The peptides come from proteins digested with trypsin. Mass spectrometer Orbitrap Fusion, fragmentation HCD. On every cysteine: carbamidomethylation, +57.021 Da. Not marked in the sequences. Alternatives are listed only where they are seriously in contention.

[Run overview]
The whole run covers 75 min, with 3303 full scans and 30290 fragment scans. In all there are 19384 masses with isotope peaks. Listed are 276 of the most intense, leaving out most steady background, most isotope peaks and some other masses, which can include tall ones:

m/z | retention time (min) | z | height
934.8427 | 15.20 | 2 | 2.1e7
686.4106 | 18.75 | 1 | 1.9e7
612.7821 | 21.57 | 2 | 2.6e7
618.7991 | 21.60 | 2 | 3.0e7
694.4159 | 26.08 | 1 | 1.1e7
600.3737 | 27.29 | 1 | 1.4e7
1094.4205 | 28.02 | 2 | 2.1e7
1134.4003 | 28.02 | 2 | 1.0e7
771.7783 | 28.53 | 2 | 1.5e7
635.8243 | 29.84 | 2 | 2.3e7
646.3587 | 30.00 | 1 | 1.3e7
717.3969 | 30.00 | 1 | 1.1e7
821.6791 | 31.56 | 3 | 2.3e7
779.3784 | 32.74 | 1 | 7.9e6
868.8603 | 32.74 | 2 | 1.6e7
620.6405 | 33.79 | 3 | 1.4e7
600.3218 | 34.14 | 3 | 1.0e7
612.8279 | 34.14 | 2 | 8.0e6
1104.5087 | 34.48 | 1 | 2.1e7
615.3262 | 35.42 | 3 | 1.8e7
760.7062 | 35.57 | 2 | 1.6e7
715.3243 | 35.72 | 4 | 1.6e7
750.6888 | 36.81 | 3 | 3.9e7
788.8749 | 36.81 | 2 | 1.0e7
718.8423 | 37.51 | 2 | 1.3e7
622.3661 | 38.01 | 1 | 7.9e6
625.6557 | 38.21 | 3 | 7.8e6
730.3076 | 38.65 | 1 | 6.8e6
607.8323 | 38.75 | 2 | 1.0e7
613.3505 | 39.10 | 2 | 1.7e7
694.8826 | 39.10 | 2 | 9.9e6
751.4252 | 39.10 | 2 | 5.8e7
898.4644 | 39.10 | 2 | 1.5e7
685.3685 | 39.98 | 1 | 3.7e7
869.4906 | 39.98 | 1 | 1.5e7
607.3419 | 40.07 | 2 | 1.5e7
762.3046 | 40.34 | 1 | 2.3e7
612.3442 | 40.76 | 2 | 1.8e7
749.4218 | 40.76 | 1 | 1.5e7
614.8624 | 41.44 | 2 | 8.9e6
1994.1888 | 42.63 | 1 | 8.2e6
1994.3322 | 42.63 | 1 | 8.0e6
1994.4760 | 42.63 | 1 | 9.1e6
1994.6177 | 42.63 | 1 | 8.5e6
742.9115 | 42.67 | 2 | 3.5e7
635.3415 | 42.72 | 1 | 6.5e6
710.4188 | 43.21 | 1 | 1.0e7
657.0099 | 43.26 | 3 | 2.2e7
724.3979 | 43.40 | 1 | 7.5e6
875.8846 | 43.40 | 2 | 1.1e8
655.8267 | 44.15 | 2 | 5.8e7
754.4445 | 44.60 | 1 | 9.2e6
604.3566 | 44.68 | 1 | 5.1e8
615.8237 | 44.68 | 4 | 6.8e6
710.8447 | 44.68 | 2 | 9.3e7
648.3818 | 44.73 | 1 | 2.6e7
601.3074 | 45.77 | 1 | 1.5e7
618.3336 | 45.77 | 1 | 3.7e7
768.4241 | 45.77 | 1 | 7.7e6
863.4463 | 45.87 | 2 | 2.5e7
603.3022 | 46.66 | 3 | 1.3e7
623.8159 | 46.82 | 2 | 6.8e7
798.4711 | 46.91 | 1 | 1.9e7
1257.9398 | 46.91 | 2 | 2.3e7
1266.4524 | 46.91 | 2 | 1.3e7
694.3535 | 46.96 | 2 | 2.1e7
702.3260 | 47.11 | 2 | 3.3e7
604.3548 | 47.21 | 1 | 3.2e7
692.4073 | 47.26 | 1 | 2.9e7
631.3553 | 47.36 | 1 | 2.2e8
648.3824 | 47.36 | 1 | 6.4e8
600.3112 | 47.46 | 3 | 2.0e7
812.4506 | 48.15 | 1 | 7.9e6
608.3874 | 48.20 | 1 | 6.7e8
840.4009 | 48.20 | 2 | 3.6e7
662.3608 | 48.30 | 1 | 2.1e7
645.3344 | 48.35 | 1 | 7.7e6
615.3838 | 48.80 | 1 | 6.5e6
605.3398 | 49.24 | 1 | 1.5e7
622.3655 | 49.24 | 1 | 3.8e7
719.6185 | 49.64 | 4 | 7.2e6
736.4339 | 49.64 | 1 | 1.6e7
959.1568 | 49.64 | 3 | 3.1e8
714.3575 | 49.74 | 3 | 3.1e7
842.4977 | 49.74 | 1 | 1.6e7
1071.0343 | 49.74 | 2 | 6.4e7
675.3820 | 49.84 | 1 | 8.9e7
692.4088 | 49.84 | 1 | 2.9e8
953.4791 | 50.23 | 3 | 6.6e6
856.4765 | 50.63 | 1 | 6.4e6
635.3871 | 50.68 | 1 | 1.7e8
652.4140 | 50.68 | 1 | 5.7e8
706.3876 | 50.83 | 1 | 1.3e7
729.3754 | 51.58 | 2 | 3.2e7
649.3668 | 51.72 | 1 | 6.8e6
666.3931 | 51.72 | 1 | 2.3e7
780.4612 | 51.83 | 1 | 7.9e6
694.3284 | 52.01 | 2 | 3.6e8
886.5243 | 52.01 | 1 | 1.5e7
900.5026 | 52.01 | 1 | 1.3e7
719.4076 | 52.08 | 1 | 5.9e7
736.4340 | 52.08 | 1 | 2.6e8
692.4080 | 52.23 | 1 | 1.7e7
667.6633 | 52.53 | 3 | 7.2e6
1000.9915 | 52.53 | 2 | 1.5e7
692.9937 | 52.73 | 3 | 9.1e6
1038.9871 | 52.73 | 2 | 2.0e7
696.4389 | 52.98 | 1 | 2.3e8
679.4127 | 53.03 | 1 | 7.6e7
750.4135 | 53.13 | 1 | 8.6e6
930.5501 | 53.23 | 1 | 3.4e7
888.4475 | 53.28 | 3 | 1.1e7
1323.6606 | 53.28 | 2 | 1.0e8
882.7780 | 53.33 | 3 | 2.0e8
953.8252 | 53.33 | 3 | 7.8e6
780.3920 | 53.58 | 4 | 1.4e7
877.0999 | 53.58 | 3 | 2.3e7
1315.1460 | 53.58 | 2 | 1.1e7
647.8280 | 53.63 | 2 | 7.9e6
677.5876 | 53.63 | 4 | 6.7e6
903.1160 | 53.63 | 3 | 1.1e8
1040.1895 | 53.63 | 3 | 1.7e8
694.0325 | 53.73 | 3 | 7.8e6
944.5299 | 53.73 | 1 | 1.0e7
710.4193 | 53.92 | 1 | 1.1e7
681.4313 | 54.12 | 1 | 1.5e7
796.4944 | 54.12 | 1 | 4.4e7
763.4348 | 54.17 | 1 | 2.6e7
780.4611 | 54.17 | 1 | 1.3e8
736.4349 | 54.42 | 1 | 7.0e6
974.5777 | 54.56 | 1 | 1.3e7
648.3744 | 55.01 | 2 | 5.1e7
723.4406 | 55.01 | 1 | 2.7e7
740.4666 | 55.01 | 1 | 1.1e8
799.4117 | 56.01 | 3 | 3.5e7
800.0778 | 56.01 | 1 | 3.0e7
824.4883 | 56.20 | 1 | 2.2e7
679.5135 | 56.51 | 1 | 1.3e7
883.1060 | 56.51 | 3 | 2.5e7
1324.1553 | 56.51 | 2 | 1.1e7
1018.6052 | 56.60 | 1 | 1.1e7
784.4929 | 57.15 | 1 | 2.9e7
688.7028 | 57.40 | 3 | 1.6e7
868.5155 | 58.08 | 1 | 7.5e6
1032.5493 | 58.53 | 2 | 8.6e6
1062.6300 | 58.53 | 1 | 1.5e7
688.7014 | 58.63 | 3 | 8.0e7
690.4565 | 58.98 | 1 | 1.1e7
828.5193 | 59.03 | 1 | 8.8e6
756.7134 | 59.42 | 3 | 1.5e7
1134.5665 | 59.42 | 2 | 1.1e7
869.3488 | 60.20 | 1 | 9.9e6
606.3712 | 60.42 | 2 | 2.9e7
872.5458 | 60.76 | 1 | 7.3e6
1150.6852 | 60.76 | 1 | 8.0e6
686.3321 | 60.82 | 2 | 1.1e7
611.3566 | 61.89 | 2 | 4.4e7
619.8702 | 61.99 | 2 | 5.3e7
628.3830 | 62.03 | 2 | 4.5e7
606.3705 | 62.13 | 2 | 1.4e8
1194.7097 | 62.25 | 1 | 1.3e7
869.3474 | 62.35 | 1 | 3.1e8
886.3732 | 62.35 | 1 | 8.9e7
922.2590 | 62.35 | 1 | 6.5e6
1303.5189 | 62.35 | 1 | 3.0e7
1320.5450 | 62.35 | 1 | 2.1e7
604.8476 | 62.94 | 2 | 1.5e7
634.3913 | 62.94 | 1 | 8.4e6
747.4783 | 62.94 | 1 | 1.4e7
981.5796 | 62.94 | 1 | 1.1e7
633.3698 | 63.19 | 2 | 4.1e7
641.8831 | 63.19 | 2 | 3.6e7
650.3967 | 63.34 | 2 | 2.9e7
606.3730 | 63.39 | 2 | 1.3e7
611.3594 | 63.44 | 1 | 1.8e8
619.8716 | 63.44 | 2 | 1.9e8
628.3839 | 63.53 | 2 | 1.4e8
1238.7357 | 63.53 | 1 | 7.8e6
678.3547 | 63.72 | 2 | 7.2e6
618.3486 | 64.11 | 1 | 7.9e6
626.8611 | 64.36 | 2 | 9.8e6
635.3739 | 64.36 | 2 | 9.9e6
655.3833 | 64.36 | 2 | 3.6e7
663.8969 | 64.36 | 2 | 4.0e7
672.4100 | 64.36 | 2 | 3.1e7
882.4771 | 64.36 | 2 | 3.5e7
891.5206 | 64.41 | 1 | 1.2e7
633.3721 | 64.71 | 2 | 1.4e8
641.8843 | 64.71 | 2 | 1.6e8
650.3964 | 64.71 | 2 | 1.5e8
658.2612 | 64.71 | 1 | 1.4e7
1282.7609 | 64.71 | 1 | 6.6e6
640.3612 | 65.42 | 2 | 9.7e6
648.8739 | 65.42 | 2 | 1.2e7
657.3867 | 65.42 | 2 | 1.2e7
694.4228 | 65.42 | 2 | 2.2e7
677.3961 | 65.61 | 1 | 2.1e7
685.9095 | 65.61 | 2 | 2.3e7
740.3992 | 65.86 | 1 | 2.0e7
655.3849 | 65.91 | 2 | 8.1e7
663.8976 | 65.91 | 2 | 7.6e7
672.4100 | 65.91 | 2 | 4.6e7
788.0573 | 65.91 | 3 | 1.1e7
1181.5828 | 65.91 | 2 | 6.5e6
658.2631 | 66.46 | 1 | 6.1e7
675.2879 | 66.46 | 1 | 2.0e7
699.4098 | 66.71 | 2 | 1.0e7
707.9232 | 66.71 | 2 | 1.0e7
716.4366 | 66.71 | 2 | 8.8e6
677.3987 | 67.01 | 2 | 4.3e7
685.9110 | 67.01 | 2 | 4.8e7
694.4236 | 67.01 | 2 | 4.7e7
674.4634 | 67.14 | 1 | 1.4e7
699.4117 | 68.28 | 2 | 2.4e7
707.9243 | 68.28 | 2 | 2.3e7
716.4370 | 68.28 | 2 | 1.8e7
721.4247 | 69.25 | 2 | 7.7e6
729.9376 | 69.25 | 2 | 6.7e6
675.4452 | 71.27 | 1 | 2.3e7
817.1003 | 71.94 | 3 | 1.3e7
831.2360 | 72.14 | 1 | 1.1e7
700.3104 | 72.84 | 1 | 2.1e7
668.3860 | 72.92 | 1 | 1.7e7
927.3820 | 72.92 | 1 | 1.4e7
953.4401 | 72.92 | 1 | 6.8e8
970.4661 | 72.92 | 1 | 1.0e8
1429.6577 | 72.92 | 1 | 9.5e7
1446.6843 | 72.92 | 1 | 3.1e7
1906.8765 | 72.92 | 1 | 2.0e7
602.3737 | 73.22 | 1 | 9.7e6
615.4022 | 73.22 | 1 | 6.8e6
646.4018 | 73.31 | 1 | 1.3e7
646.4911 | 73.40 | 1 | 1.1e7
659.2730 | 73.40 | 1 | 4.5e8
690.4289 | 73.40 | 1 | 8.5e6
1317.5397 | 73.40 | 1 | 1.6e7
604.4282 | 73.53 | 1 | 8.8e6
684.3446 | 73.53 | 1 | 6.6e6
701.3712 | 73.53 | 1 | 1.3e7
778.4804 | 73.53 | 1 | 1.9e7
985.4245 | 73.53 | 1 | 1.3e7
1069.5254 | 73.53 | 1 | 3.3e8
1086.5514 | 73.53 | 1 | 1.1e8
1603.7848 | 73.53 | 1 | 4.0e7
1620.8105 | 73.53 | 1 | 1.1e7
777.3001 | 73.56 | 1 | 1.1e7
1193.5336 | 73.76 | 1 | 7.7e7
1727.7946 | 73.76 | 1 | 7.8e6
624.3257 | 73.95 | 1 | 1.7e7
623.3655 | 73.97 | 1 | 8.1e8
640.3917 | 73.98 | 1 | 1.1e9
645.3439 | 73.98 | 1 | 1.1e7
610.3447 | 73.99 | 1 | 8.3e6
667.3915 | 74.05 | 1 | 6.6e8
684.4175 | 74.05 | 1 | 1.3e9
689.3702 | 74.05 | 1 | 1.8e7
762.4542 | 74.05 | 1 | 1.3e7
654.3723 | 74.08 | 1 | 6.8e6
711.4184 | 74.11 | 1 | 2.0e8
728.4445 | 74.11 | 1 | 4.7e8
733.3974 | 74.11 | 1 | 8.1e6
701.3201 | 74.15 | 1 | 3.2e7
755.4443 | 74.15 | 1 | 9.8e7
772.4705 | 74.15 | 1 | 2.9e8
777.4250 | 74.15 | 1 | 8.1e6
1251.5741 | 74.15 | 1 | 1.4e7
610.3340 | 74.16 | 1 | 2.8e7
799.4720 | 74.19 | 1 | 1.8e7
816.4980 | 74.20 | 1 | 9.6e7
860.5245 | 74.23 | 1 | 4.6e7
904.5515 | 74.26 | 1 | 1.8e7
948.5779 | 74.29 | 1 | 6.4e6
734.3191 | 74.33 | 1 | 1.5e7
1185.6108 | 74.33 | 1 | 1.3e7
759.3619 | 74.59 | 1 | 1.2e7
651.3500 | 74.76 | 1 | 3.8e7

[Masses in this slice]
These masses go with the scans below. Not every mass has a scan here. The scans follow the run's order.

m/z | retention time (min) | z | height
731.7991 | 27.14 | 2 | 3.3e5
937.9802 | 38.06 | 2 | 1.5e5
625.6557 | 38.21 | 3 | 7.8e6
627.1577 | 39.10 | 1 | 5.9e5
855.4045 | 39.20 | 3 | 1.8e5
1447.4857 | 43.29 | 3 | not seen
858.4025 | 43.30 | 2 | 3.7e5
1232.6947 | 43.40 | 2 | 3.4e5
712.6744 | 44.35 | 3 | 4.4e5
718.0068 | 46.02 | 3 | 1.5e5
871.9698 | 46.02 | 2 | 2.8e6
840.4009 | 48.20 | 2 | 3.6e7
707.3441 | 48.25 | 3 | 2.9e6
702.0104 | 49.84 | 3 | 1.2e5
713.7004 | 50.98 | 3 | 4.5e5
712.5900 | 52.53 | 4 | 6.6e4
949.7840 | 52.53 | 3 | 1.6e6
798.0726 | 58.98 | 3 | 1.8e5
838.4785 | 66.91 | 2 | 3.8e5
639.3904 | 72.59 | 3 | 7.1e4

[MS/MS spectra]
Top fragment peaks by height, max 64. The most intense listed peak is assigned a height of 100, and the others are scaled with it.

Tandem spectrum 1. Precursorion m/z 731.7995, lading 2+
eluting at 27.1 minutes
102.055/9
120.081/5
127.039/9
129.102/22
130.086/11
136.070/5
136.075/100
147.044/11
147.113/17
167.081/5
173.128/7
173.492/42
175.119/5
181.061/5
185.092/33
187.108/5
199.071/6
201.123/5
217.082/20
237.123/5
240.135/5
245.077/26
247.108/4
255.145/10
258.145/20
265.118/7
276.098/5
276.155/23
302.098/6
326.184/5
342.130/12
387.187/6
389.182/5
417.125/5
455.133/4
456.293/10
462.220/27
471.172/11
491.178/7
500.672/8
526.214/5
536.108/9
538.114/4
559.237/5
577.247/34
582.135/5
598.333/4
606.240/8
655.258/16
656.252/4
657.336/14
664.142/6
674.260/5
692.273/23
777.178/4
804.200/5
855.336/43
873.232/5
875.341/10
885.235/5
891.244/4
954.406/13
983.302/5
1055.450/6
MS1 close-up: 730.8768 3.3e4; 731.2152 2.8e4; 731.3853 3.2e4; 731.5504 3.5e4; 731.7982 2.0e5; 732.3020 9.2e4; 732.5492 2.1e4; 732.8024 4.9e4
Best match: DEYTVYDDGEEK [0.99]
Fragment matches: imm E (102.055), y1-18 (129.102), y1-17 (130.086), imm Y (136.075), y1 (147.113), TV-28 internal (173.128), TV internal (201.123), a2 (217.082), YT-28 internal (237.123), b2 (245.077), YT-18 internal (247.108), y2-18 (258.145), YT internal (265.118), y2 (276.155), DGE internal (302.098), y3-18 (387.187), DDGE internal (417.125), y4 (462.220), b4-18 (491.178), y5-18 (559.237), y5 (577.247), y6-18 (674.260), y6 (692.273), y7 (855.336), y8 (954.406), y9 (1055.450)

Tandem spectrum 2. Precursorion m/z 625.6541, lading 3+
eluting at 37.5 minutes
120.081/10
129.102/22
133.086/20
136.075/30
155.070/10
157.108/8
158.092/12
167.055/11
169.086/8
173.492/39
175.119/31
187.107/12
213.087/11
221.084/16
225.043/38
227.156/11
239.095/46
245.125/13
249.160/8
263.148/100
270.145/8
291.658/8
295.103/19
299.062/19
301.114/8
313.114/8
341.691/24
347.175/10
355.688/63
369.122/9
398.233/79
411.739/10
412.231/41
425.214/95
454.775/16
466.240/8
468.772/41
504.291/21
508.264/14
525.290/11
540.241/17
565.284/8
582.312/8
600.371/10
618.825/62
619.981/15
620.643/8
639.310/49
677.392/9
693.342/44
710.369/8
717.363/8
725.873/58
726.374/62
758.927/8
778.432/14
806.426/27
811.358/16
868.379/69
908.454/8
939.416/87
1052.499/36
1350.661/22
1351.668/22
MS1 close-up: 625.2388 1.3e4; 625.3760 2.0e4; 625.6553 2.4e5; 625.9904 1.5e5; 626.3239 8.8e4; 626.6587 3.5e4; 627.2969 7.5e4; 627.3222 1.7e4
Best match: RRPDGQILAGGDVDYSR [0.99]
Fragment matches: imm Y (136.075), b2^2+ (157.108), y1-17 (158.092), y1 (175.119), PD internal (213.087), y2-17 (245.125), b4^2+ (263.148), b5^2+ (291.658), DGQ internal (301.114), b6-17^2+ (347.175), b6^2+ (355.688), b7^2+ (412.231), y3 (425.214), b8^2+ (468.772), b9^2+ (504.291), b4-17 (508.264), b4 (525.290), y4 (540.241), b5-17 (565.284), b5 (582.312), b12^2+ (618.825), p-17^3+ (619.981), y5 (639.310), b6-17 (693.342), b6 (710.369), b14-17^2+ (717.363), b14^2+ (725.873), b14^2+ isotope (726.374), b7-17 (806.426), y7 (811.358), y8 (868.379), y9 (939.416), y10 (1052.499), y13 (1350.661), y13 isotope (1351.668)

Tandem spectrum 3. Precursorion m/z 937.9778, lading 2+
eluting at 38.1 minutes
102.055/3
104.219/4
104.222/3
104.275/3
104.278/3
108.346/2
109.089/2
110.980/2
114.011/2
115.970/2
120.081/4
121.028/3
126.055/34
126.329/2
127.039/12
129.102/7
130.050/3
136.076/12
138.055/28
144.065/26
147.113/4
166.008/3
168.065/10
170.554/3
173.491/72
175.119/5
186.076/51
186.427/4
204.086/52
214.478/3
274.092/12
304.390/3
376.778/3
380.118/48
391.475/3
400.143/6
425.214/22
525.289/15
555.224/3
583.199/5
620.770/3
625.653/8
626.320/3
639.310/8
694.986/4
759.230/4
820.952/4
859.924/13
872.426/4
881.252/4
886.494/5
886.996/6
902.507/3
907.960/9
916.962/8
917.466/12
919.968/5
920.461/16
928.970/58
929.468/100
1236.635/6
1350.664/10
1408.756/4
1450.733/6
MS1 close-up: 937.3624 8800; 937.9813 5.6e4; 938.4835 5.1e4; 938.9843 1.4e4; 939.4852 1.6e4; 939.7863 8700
The same neutral mass as scan 2, at another charge. The peaks in common include scan 2's b4, y1, y3, y5 and y13.
Best match: RRPDGQILAGGDVDYSR [0.90]
Fragment matches: imm Y (136.076), y1 (175.119), y3 (425.214), b4 (525.289), y5 (639.310), y16^2+ (859.924), p-18^2+ (928.970), p-17^2+ (929.468), b12 (1236.635), y13 (1350.664), b14 (1450.733)

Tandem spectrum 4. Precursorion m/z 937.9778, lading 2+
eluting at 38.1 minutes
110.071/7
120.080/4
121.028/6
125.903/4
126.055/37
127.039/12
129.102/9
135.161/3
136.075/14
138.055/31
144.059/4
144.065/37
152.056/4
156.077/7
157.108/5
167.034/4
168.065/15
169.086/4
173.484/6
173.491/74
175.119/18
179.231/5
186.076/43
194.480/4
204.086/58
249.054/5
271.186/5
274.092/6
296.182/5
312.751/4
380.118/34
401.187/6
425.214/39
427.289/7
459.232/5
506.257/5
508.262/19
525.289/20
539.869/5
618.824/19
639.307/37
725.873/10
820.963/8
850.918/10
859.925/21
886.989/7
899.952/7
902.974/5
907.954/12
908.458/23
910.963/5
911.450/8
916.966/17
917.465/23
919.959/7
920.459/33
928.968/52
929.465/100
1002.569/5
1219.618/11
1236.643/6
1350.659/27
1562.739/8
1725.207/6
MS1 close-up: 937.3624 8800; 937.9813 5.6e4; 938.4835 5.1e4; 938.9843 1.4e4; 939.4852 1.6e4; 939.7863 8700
Same precursor as scan 3 and at about the same time. Recurring here: that scan's b4, b12, y1, y3, y5, y13 and y16^2+.
Best match: RRPDGQILAGGDVDYSR [0.90]
Fragment matches: imm Y (136.075), y1-18 (157.108), y1 (175.119), b2-17 (296.182), y3 (425.214), b4-17 (508.262), b4 (525.289), b12^2+ (618.824), y5 (639.307), b14^2+ (725.873), b16^2+ (850.918), y16^2+ (859.925), p-18^2+ (928.968), p-17^2+ (929.465), b12-17 (1219.618), b12 (1236.643), y13 (1350.659), y15 (1562.739)

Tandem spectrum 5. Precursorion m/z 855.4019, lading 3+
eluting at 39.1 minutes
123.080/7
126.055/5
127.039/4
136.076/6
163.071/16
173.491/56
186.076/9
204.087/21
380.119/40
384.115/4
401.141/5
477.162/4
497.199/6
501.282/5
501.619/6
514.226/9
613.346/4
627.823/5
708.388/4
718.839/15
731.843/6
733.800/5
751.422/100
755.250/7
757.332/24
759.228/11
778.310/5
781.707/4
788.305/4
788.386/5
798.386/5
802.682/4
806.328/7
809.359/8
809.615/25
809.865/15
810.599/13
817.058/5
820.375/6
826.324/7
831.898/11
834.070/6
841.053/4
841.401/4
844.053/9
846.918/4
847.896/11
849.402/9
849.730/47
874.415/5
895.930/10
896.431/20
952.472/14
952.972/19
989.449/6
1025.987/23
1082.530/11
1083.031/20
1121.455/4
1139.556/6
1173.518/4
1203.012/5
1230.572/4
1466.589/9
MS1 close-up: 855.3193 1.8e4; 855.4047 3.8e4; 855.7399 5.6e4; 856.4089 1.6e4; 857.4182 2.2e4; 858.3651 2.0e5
Best match: DGNNLM[Oxidation]IQSLNADRTSLNEEEGK [0.90]
Fragment matches: b4-17 (384.115), b4 (401.141), b5-17 (497.199), b5 (514.226), y13^2+ (731.843), y14^2+ (788.386), y22^3+ (817.058), y15^2+ (831.898), p-64^3+ (834.070), p-18^3+ (849.402), p-17^3+ (849.730), y16^2+ (895.930), y16^2+ isotope (896.431), y17^2+ (952.472), y17^2+ isotope (952.972), y18^2+ (1025.987), y19^2+ (1082.530), y19^2+ isotope (1083.031), y20^2+ (1139.556)

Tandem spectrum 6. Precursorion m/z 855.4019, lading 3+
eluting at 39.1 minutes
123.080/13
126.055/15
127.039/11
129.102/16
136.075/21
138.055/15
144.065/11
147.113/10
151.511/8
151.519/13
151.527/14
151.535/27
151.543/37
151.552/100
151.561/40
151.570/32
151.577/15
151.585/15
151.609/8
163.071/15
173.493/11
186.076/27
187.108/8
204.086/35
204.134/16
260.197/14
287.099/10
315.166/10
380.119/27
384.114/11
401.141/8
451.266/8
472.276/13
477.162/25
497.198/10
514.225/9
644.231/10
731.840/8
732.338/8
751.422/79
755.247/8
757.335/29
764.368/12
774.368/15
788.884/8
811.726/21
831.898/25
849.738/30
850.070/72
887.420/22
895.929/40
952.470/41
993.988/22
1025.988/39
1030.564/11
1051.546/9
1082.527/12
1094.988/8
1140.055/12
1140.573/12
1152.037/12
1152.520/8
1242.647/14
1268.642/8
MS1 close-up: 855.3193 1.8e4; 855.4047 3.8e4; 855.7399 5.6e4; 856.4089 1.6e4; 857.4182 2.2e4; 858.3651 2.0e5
Same precursor as scan 5 and at about the same time. The peaks in common include that scan's b4, b5, y13^2+, y15^2+, y16^2+, y17^2+, y18^2+ and y19^2+.
Best match: DGNNLM[Oxidation]IQSLNADRTSLNEEEGK [0.90]
Fragment matches: y1-18 (129.102), y1 (147.113), y2-17 (187.108), y2 (204.134), b3 (287.099), y3-18 (315.166), b4-17 (384.114), b4 (401.141), b5-17 (497.198), b5 (514.225), b6-17 (644.231), y13^2+ (731.840), y13^2+ isotope (732.338), y15^2+ (831.898), y16^2+ (895.929), y17^2+ (952.470), y18-64^2+ (993.988), y18^2+ (1025.988), y19^2+ (1082.527)

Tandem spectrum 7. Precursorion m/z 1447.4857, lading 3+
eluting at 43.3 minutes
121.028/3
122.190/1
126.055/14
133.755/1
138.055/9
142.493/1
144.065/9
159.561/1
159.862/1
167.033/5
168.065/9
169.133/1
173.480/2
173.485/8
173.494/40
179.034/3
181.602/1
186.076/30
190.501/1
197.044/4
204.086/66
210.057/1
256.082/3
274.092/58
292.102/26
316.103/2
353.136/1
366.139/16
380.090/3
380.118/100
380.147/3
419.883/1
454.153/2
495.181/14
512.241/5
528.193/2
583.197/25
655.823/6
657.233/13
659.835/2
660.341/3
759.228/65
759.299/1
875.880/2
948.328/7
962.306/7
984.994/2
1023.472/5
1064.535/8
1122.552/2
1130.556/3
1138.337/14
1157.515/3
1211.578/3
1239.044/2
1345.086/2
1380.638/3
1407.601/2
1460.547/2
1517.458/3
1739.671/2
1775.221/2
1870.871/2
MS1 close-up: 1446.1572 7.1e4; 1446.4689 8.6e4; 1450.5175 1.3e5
Best match: unknown

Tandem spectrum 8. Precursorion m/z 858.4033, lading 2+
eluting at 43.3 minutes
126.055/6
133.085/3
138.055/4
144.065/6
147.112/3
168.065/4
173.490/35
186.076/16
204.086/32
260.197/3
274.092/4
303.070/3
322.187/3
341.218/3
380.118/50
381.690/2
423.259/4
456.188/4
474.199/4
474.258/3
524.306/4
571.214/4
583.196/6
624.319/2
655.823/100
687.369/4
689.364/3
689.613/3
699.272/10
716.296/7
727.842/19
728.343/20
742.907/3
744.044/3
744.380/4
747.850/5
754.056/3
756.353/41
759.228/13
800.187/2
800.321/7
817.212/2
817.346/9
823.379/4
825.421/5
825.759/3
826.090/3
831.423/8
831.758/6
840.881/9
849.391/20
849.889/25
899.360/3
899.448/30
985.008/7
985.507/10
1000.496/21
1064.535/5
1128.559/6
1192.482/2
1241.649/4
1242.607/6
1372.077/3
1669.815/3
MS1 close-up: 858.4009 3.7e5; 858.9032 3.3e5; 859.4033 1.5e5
Best match: GFGPDNQTPDYTYLK [0.99]
Fragment matches: y1 (147.112), y2 (260.197), y3 (423.259), b5-18 (456.188), b5 (474.199), y4 (524.306), b6-17 (571.214), y5 (687.369), b7-17 (699.272), b7 (716.296), y12^2+ (727.842), y12^2+ isotope (728.343), y13^2+ (756.353), b8-17 (800.321), b8 (817.346), p-18^2+ (849.391), p-17^2+ (849.889), y7 (899.448), y8 (1000.496), y9 (1128.559), b11 (1192.482), y10 (1242.607)

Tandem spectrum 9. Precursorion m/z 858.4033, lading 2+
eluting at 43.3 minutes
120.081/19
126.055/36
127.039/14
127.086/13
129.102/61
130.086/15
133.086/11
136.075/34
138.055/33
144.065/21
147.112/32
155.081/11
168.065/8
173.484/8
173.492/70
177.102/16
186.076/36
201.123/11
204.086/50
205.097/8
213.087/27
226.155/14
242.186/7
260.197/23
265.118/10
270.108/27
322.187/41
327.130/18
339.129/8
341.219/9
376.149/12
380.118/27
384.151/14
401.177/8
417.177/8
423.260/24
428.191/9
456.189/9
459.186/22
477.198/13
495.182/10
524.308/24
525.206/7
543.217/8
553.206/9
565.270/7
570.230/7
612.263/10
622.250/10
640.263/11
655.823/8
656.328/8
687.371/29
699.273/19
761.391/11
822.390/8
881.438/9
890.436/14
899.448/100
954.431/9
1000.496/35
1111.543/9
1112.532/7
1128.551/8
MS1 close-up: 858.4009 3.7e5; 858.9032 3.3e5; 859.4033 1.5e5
The same precursor as scan 8 and at about the same time. Shared peaks include scan 8's y1, y2, y3, y4, y5, y7, y8 and y9.
Best match: GFGPDNQTPDYTYLK [0.99]
Fragment matches: imm F (120.081), y1-18 (129.102), y1-17 (130.086), imm Y (136.075), y1 (147.112), a2 (177.102), b2 (205.097), y2-18 (242.186), y2 (260.197), GPD internal (270.108), PDN internal (327.130), PDY internal (376.149), GPDN internal (384.151), FGPD internal (417.177), y3 (423.260), b5-18 (456.189), DNQT internal (459.186), TPDY internal (477.198), y4 (524.308), b6-18 (570.230), PDYTY internal (640.263), y5 (687.371), b7-17 (699.273), y7-18 (881.438), y7 (899.448), y8 (1000.496), y9 (1128.551)

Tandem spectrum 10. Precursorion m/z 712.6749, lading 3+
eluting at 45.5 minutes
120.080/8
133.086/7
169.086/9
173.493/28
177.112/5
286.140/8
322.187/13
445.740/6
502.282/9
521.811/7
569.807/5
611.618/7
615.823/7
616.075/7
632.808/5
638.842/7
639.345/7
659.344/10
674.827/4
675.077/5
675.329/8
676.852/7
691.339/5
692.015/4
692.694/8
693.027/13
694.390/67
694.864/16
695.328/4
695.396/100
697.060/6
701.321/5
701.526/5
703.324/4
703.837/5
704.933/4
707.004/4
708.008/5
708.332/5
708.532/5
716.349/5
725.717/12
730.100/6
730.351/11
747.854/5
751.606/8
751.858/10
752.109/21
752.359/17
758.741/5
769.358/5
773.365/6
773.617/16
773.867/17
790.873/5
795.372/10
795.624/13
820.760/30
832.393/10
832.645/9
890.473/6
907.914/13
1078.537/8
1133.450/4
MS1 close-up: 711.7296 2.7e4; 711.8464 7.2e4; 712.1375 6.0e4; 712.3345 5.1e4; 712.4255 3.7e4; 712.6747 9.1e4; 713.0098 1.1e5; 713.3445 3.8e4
Best match: unassigned

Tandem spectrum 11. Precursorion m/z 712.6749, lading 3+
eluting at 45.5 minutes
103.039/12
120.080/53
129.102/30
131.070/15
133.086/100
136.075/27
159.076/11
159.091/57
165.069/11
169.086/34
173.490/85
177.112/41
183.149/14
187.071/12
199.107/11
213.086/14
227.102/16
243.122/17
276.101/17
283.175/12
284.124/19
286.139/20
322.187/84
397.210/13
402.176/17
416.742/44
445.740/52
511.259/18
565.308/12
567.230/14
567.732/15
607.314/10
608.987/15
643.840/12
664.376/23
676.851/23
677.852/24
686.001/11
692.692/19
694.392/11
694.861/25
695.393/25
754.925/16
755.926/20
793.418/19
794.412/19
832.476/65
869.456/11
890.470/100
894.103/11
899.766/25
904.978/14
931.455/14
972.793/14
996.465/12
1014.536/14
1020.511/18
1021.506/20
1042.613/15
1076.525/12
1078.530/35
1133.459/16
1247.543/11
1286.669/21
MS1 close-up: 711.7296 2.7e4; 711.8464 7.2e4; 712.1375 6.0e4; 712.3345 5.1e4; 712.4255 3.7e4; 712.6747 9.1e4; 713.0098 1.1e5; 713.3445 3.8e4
Best match: M[Oxidation]QEDW[Oxidation]KPADIPEVKDFR [0.70] or something unlisted [0.30]
Fragment matches: imm F (120.080), imm W (159.091), b2 (276.101), PAD internal (284.124), y2 (322.187), y6^2+ (397.210), y7^2+ (445.740), y4 (565.308), b9^2+ (567.230), b9^2+ isotope (567.732), y11^2+ (643.840), y5 (664.376), y6 (793.418), y7 (890.470), b9 (1133.459), y11 (1286.669)

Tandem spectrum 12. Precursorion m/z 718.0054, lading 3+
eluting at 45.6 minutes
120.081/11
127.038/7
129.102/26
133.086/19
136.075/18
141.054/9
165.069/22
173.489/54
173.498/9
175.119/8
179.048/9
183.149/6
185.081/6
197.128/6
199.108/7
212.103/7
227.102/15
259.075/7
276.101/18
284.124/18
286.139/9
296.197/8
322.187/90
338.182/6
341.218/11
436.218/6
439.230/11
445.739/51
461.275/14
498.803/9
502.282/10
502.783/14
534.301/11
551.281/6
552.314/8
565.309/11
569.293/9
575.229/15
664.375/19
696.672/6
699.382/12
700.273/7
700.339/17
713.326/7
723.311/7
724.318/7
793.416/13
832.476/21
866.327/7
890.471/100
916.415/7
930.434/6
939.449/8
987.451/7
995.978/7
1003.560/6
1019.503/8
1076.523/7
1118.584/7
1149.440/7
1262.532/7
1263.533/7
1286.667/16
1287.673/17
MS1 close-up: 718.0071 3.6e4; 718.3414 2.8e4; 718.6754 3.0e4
Best match: M[Oxidation]QEDW[Dioxidation]KPADIPEVKDFR [0.85] or something unlisted [0.15]
Fragment matches: imm F (120.081), y1 (175.119), PE-28 internal (199.108), b2-64 (212.103), PE internal (227.102), b2-17 (259.075), b2 (276.101), PAD internal (284.124), y2 (322.187), y7^2+ (445.739), y8^2+ (502.282), y9-17^2+ (551.281), y4 (565.309), PEVKD internal (569.293), b9^2+ (575.229), y5 (664.375), p-64^3+ (696.672), y12-17^2+ (699.382), y6 (793.416), b6 (866.327), y7 (890.471), y15-17^2+ (930.434), y8 (1003.560), y9 (1118.584), b9 (1149.440), b10 (1262.532), b10 isotope (1263.533), y11 (1286.667), y11 isotope (1287.673)

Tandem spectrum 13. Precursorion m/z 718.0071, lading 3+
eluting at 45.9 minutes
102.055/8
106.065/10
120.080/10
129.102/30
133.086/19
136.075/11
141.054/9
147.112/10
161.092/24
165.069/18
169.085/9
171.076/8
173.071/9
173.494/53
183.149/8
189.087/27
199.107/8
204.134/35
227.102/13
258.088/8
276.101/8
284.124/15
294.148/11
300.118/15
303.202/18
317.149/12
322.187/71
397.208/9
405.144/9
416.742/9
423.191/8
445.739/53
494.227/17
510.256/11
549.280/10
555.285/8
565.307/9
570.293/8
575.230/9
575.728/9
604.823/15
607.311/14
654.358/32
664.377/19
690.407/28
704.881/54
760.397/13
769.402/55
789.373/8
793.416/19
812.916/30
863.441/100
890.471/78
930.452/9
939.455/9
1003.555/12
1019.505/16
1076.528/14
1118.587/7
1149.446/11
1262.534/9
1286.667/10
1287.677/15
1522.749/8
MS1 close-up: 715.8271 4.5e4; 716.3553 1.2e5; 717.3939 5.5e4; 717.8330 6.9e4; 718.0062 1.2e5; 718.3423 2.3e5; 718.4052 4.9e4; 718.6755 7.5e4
Same precursor as scan 12 and at about the same time. The peaks in common include that scan's y4, y5, y6, y7, y7^2+, y8, y9 and y11.
Best match: M[Oxidation]QEDW[Dioxidation]KPADIPEVKDFR [0.85] or something unlisted [0.15]
Fragment matches: imm E (102.055), imm F (120.080), b2-18 (258.088), b2 (276.101), PAD internal (284.124), y2 (322.187), PADI internal (397.208), b3 (405.144), y7^2+ (445.739), y4 (565.307), b9^2+ (575.230), b9^2+ isotope (575.728), y5 (664.377), y6 (793.416), y7 (890.471), y8 (1003.555), y9 (1118.587), b9 (1149.446), b10 (1262.534), y11 (1286.667), y11 isotope (1287.677)

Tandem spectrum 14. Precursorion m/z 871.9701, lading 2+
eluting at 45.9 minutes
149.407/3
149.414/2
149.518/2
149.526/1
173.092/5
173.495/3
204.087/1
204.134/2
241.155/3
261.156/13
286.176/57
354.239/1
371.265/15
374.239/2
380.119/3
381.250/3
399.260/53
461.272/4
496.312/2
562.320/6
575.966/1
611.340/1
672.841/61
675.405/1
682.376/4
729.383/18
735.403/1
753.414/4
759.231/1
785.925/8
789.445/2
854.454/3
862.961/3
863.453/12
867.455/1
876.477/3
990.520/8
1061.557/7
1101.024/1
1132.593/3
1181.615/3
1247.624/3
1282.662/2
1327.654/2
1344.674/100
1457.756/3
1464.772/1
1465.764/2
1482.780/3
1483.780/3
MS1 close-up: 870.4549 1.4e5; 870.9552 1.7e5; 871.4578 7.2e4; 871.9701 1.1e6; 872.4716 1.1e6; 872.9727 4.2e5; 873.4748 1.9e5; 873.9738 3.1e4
Best match: TALLPDAANSNITSIGGK [0.99]
Fragment matches: b2 (173.092), y2 (204.134), y3 (261.156), b3 (286.176), a4 (371.265), y4 (374.239), b4-18 (381.250), b4 (399.260), y5 (461.272), b5 (496.312), y6 (562.320), b6 (611.340), y14^2+ (672.841), y7 (675.405), b7 (682.376), y15^2+ (729.383), b8-18 (735.403), b8 (753.414), y16^2+ (785.925), y8 (789.445), p-18^2+ (862.961), p-17^2+ (863.453), b9 (867.455), y9 (876.477), y10 (990.520), y11 (1061.557), y12 (1132.593), b12 (1181.615), y13 (1247.624), b13 (1282.662), y14-17 (1327.654), y14 (1344.674), y15 (1457.756), b15-18 (1464.772), b15-17 (1465.764), b15 (1482.780), b15 isotope (1483.780)

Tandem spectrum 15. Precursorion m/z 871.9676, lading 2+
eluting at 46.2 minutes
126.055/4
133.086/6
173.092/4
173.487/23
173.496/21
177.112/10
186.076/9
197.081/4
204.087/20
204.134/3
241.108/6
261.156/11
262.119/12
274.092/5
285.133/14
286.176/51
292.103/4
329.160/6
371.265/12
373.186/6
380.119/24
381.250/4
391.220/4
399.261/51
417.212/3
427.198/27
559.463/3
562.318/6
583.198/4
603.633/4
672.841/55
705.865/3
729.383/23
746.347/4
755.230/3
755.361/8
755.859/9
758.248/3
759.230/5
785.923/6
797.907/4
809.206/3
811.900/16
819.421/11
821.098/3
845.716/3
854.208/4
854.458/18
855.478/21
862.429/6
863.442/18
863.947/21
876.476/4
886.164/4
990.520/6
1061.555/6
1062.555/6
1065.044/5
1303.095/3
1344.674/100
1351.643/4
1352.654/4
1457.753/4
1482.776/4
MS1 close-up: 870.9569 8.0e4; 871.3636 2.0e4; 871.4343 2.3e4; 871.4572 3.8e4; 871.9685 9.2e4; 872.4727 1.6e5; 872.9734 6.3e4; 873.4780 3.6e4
The same precursor as scan 14 and at about the same time. Shared peaks include that scan's y9, y10, y11, y14, y14^2+, y15, y15^2+ and y16^2+.
Best match: TALLPDAANSNITSIGGK [0.99]
Fragment matches: b2 (173.092), y2 (204.134), y3 (261.156), b3 (286.176), a4 (371.265), b4-18 (381.250), b4 (399.261), y6 (562.318), y14^2+ (672.841), y15^2+ (729.383), y16^2+ (785.923), y9 (876.476), y10 (990.520), y11 (1061.555), y11 isotope (1062.555), y14 (1344.674), y15 (1457.753), b15 (1482.776)

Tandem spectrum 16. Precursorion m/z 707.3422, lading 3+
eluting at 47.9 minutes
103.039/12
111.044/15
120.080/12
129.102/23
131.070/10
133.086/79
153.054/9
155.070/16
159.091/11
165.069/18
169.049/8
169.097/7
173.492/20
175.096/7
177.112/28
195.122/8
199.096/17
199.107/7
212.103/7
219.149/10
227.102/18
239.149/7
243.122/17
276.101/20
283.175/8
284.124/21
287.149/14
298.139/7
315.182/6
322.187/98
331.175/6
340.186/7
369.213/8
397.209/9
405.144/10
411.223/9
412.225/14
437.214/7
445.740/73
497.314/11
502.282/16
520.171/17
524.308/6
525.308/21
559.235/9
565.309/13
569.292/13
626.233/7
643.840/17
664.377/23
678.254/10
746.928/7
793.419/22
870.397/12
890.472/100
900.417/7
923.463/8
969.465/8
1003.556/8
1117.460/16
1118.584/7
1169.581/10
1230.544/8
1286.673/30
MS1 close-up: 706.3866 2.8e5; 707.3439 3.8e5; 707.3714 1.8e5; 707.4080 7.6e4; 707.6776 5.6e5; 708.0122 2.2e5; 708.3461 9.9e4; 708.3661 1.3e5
Relative to scan 12, the neutral mass is about 31.99 Da lighter. The peaks in common include that scan's y5, y6, y7, y7^2+, y8, y8^2+, y9 and y11. Shifted by that mass, divided by the ion's charge: scan 12's b9 to 1117.460, b9^2+ to 559.235, b10 to 1230.544.
Best match: M[Oxidation]QEDWKPADIPEVKDFR [0.99]
Fragment matches: imm F (120.080), imm W (159.091), PA internal (169.097), PE-28 internal (199.107), b2-64 (212.103), PE internal (227.102), b2 (276.101), PAD internal (284.124), WK internal (315.182), y2 (322.187), IPE internal (340.186), y6^2+ (397.209), b3 (405.144), y3 (437.214), y7^2+ (445.740), y8^2+ (502.282), b4 (520.171), b9^2+ (559.235), y4 (565.309), PEVKD internal (569.292), y11^2+ (643.840), y5 (664.377), y6 (793.419), y7 (890.472), y8 (1003.556), b9 (1117.460), y9 (1118.584), b10 (1230.544), y11 (1286.673)

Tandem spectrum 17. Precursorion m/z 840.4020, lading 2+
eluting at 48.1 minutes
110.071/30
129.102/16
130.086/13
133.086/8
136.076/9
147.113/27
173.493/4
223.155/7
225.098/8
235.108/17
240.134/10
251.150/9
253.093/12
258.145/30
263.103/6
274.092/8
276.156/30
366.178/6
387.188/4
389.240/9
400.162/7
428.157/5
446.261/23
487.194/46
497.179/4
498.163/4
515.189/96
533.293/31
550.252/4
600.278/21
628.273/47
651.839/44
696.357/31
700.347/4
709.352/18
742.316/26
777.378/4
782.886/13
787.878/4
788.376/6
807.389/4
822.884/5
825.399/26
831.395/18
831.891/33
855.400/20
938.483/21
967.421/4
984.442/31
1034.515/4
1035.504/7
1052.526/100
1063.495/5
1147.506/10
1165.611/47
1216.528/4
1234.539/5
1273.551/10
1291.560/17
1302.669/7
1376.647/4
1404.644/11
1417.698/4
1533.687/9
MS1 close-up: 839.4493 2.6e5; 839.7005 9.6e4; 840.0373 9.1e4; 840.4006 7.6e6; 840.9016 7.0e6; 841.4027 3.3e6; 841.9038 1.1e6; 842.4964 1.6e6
Best match: DFDHINLEYSGLEK [0.99]
Fragment matches: imm H (110.071), y1-18 (129.102), y1-17 (130.086), imm Y (136.076), y1 (147.113), HI-28 internal (223.155), DH-28 internal (225.098), a2 (235.108), HI internal (251.150), DH internal (253.093), y2-18 (258.145), b2 (263.103), y2 (276.156), DHI internal (366.178), SGLE internal (387.188), y3 (389.240), FDH internal (400.162), y4 (446.261), a4 (487.194), b4-18 (497.179), b4 (515.189), y5 (533.293), a5 (600.278), b5 (628.273), y11^2+ (651.839), y6 (696.357), y12-18^2+ (700.347), y12^2+ (709.352), b6 (742.316), y13^2+ (782.886), y7-18 (807.389), y7 (825.399), p-18^2+ (831.395), p-17^2+ (831.891), b7 (855.400), y8 (938.483), b8-17 (967.421), b8 (984.442), y9-18 (1034.515), y9-17 (1035.504), y9 (1052.526), b9 (1147.506), y10 (1165.611), b10-18 (1216.528), b10 (1234.539), b11-18 (1273.551), b11 (1291.560), y11 (1302.669), a12 (1376.647), b12 (1404.644), y12 (1417.698), b13 (1533.687)

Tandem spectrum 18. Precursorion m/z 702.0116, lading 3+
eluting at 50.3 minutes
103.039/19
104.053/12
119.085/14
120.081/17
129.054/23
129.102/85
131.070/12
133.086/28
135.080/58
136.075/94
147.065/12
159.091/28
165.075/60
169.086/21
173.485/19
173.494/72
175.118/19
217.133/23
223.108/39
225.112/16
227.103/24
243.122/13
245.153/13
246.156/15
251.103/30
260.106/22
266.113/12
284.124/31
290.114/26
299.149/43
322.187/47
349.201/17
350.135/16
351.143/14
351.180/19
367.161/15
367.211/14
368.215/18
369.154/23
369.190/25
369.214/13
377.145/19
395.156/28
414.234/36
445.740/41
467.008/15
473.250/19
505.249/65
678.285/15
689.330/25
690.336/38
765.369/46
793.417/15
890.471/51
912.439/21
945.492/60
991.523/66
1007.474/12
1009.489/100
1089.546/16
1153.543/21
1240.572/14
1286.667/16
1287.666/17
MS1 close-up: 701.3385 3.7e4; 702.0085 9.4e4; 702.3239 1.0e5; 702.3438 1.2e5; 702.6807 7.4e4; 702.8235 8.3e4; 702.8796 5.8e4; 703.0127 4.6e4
Relative to scan 16, the neutral mass is about 15.99 Da lighter. Shared peaks include that scan's y2, y6, y7, y7^2+ and y11. Shifted by that mass: scan 16's b2 to 260.106.
Best match: MQEDWKPADIPEVKDFR [0.90]
Fragment matches: imm M (104.053), imm F (120.081), imm W (159.091), y1 (175.118), b2 (260.106), y2 (322.187), y7^2+ (445.740), y6 (793.417), y7 (890.471), y11 (1286.667), y11 isotope (1287.666)

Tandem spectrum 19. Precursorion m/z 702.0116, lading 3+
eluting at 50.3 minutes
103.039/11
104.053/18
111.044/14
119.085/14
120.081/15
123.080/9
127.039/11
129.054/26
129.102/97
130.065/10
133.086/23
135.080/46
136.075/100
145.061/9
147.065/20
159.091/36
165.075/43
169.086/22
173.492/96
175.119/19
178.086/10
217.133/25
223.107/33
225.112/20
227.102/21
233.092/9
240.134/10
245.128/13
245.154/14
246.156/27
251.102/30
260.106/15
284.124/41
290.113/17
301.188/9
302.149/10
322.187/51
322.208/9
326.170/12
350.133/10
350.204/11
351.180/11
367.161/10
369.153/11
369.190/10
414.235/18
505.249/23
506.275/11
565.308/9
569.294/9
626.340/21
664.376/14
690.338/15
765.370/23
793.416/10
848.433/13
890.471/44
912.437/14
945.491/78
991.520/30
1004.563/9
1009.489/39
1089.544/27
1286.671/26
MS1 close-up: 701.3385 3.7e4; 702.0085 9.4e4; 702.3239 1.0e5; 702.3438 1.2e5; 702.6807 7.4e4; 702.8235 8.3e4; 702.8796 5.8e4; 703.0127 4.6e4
The same precursor as scan 18 and at about the same time. Recurring here: scan 18's b2, y1, y2, y6, y7 and y11.
Best match: MQEDWKPADIPEVKDFR [0.99]
Fragment matches: imm M (104.053), imm F (120.081), imm W (159.091), y1 (175.119), b2 (260.106), y2 (322.187), y4 (565.308), y5 (664.376), y6 (793.416), y7 (890.471), y11 (1286.671)

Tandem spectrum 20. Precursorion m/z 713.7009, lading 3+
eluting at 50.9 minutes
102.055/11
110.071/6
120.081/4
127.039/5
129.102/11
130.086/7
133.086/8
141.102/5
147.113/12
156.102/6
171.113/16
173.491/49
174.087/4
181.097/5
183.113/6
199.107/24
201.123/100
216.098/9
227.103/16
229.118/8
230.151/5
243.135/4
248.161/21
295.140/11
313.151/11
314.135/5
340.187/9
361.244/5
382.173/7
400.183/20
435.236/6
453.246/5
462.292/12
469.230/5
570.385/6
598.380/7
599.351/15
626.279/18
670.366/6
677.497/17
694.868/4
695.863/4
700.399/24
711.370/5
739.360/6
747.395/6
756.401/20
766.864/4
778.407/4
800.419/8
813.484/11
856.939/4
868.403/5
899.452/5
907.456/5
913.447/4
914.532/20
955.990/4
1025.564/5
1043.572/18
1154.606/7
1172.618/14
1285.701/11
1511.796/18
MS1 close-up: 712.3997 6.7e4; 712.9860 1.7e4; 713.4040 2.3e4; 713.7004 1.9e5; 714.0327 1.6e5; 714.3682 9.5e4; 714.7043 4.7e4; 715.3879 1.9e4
Best match: DIPTNSPELEETLTHTITK [0.99]
Fragment matches: imm E (102.055), imm H (110.071), y1-18 (129.102), y1-17 (130.086), y1 (147.113), PT-28 internal (171.113), PT-18 internal (181.097), PT internal (199.107), a2 (201.123), TN internal (216.098), PE internal (227.103), b2 (229.118), y2-18 (230.151), EL internal (243.135), y2 (248.161), PTN-18 internal (295.140), PTN internal (313.151), SPE internal (314.135), PEL internal (340.187), y3 (361.244), PTNS internal (400.183), TLTH internal (453.246), y4 (462.292), PELE internal (469.230), y5 (599.351), PTNSPE internal (626.279), y6 (700.399), y13-18^2+ (747.395), y13^2+ (756.401), y7 (813.484), y15^2+ (856.939), y16^2+ (907.456), y8 (914.532), y17^2+ (955.990), y9-18 (1025.564), y9 (1043.572), y10-18 (1154.606), y10 (1172.618), y11 (1285.701), y13 (1511.796)

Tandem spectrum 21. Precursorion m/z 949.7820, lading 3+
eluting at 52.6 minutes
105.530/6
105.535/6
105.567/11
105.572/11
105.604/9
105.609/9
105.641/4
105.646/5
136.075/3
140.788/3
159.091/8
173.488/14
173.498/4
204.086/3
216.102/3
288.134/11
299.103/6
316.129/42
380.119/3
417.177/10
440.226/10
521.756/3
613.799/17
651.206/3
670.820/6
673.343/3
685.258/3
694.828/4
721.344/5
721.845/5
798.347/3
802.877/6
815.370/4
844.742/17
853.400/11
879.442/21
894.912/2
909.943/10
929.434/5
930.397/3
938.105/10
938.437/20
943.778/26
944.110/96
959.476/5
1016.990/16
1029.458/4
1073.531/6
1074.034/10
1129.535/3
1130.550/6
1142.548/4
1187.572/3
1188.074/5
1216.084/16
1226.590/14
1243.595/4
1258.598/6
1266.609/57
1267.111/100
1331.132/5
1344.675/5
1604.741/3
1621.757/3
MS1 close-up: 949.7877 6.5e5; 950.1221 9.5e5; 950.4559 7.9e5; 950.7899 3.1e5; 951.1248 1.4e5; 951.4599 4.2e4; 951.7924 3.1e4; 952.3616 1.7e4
Best match: WETGNNLDVLTYTNPSYPNLDHQR [0.99]
Fragment matches: imm Y (136.075), imm W (159.091), a2 (288.134), b2 (316.129), b3 (417.177), y7^2+ (440.226), y8^2+ (521.756), y10^2+ (613.799), y11^2+ (670.820), b6-17 (685.258), y12^2+ (721.344), y12^2+ isotope (721.845), b7-17 (798.347), y13^2+ (802.877), b7 (815.370), y22^3+ (844.742), y14^2+ (853.400), y7 (879.442), y15^2+ (909.943), b8 (930.397), p-18^3+ (943.778), p-17^3+ (944.110), y16^2+ (959.476), y17^2+ (1016.990), b9 (1029.458), y18^2+ (1073.531), y18^2+ isotope (1074.034), y9 (1129.535), y19^2+ (1130.550), b10 (1142.548), y20^2+ (1187.572), y20^2+ isotope (1188.074), y21^2+ (1216.084), y10 (1226.590), b11 (1243.595), y22^2+ (1266.609), y22^2+ isotope (1267.111), y23^2+ (1331.132), y13 (1604.741), b14 (1621.757)

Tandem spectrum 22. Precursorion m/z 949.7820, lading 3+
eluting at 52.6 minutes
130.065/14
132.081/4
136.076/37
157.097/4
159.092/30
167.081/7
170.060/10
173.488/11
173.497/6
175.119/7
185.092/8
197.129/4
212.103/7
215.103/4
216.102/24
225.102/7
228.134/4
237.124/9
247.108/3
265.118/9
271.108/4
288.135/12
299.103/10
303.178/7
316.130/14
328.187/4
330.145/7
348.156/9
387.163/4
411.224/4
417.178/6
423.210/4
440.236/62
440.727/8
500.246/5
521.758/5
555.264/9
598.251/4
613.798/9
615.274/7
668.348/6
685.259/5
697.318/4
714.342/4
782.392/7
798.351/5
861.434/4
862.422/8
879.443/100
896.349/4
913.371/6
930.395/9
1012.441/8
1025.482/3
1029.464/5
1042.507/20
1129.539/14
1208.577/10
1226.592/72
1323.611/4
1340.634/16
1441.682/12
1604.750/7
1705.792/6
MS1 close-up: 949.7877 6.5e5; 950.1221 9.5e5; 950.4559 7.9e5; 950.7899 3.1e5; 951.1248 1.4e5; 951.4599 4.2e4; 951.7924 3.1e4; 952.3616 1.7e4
Same precursor as scan 21 and at about the same time. The peaks in common include that scan's b8, b9, y7, y8^2+, y9, y10, y10^2+ and y13.
Best match: WETGNNLDVLTYTNPSYPNLDHQR [0.99]
Fragment matches: imm Y (136.076), PS-28 internal (157.097), imm W (159.092), PS-18 internal (167.081), y1 (175.119), PS internal (185.092), NP internal (212.103), DV internal (215.103), NL internal (228.134), TY-28 internal (237.124), TY-18 internal (247.108), TY internal (265.118), a2 (288.135), y2 (303.178), b2 (316.130), LDV internal (328.187), PSY-18 internal (330.145), PSY internal (348.156), TGNN internal (387.163), b3 (417.178), y3-17 (423.210), y3 (440.236), y8^2+ (521.758), y4 (555.264), y10^2+ (613.798), y5 (668.348), b6-17 (685.259), y6 (782.392), y7-18 (861.434), y7-17 (862.422), y7 (879.443), b8-17 (913.371), b8 (930.395), b9-17 (1012.441), y8-17 (1025.482), b9 (1029.464), y8 (1042.507), y9 (1129.539), y10-18 (1208.577), y10 (1226.592), y11-17 (1323.611), y11 (1340.634), y12 (1441.682), y13 (1604.750), y14 (1705.792)

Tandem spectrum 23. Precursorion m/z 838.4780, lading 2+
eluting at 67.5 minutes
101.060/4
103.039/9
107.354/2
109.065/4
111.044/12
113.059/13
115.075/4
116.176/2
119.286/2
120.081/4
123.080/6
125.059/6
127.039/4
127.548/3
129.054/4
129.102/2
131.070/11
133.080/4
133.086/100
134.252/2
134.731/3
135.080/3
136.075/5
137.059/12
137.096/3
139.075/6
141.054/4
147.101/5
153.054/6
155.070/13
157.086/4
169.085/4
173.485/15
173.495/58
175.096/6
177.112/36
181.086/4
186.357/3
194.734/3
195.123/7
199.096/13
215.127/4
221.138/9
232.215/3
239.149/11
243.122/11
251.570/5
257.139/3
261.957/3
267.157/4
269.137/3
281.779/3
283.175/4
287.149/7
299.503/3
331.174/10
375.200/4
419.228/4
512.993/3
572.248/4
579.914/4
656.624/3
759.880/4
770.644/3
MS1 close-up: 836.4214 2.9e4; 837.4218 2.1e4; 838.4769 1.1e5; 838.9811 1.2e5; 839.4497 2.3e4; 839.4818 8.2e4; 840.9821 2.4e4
Best match: not identified

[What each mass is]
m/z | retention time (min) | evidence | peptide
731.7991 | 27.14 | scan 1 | DEYTVYDDGEEK
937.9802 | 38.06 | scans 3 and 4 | RRPDGQILAGGDVDYSR
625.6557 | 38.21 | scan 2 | RRPDGQILAGGDVDYSR
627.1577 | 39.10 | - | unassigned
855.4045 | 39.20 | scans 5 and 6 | DGNNLM[Oxidation]IQSLNADRTSLNEEEGK
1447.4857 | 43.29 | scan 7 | unassigned
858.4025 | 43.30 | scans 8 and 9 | GFGPDNQTPDYTYLK
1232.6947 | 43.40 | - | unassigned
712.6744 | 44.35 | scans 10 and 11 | M[Oxidation]QEDW[Oxidation]KPADIPEVKDFR (uncertain)
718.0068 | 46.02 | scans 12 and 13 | M[Oxidation]QEDW[Dioxidation]KPADIPEVKDFR
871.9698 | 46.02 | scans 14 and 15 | TALLPDAANSNITSIGGK
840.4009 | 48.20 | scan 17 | DFDHINLEYSGLEK
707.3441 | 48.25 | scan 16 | M[Oxidation]QEDWKPADIPEVKDFR
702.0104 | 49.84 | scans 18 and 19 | MQEDWKPADIPEVKDFR
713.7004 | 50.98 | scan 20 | DIPTNSPELEETLTHTITK
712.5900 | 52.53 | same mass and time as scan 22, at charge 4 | WETGNNLDVLTYTNPSYPNLDHQR
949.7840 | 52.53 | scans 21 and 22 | WETGNNLDVLTYTNPSYPNLDHQR
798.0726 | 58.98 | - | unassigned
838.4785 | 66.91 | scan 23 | unassigned
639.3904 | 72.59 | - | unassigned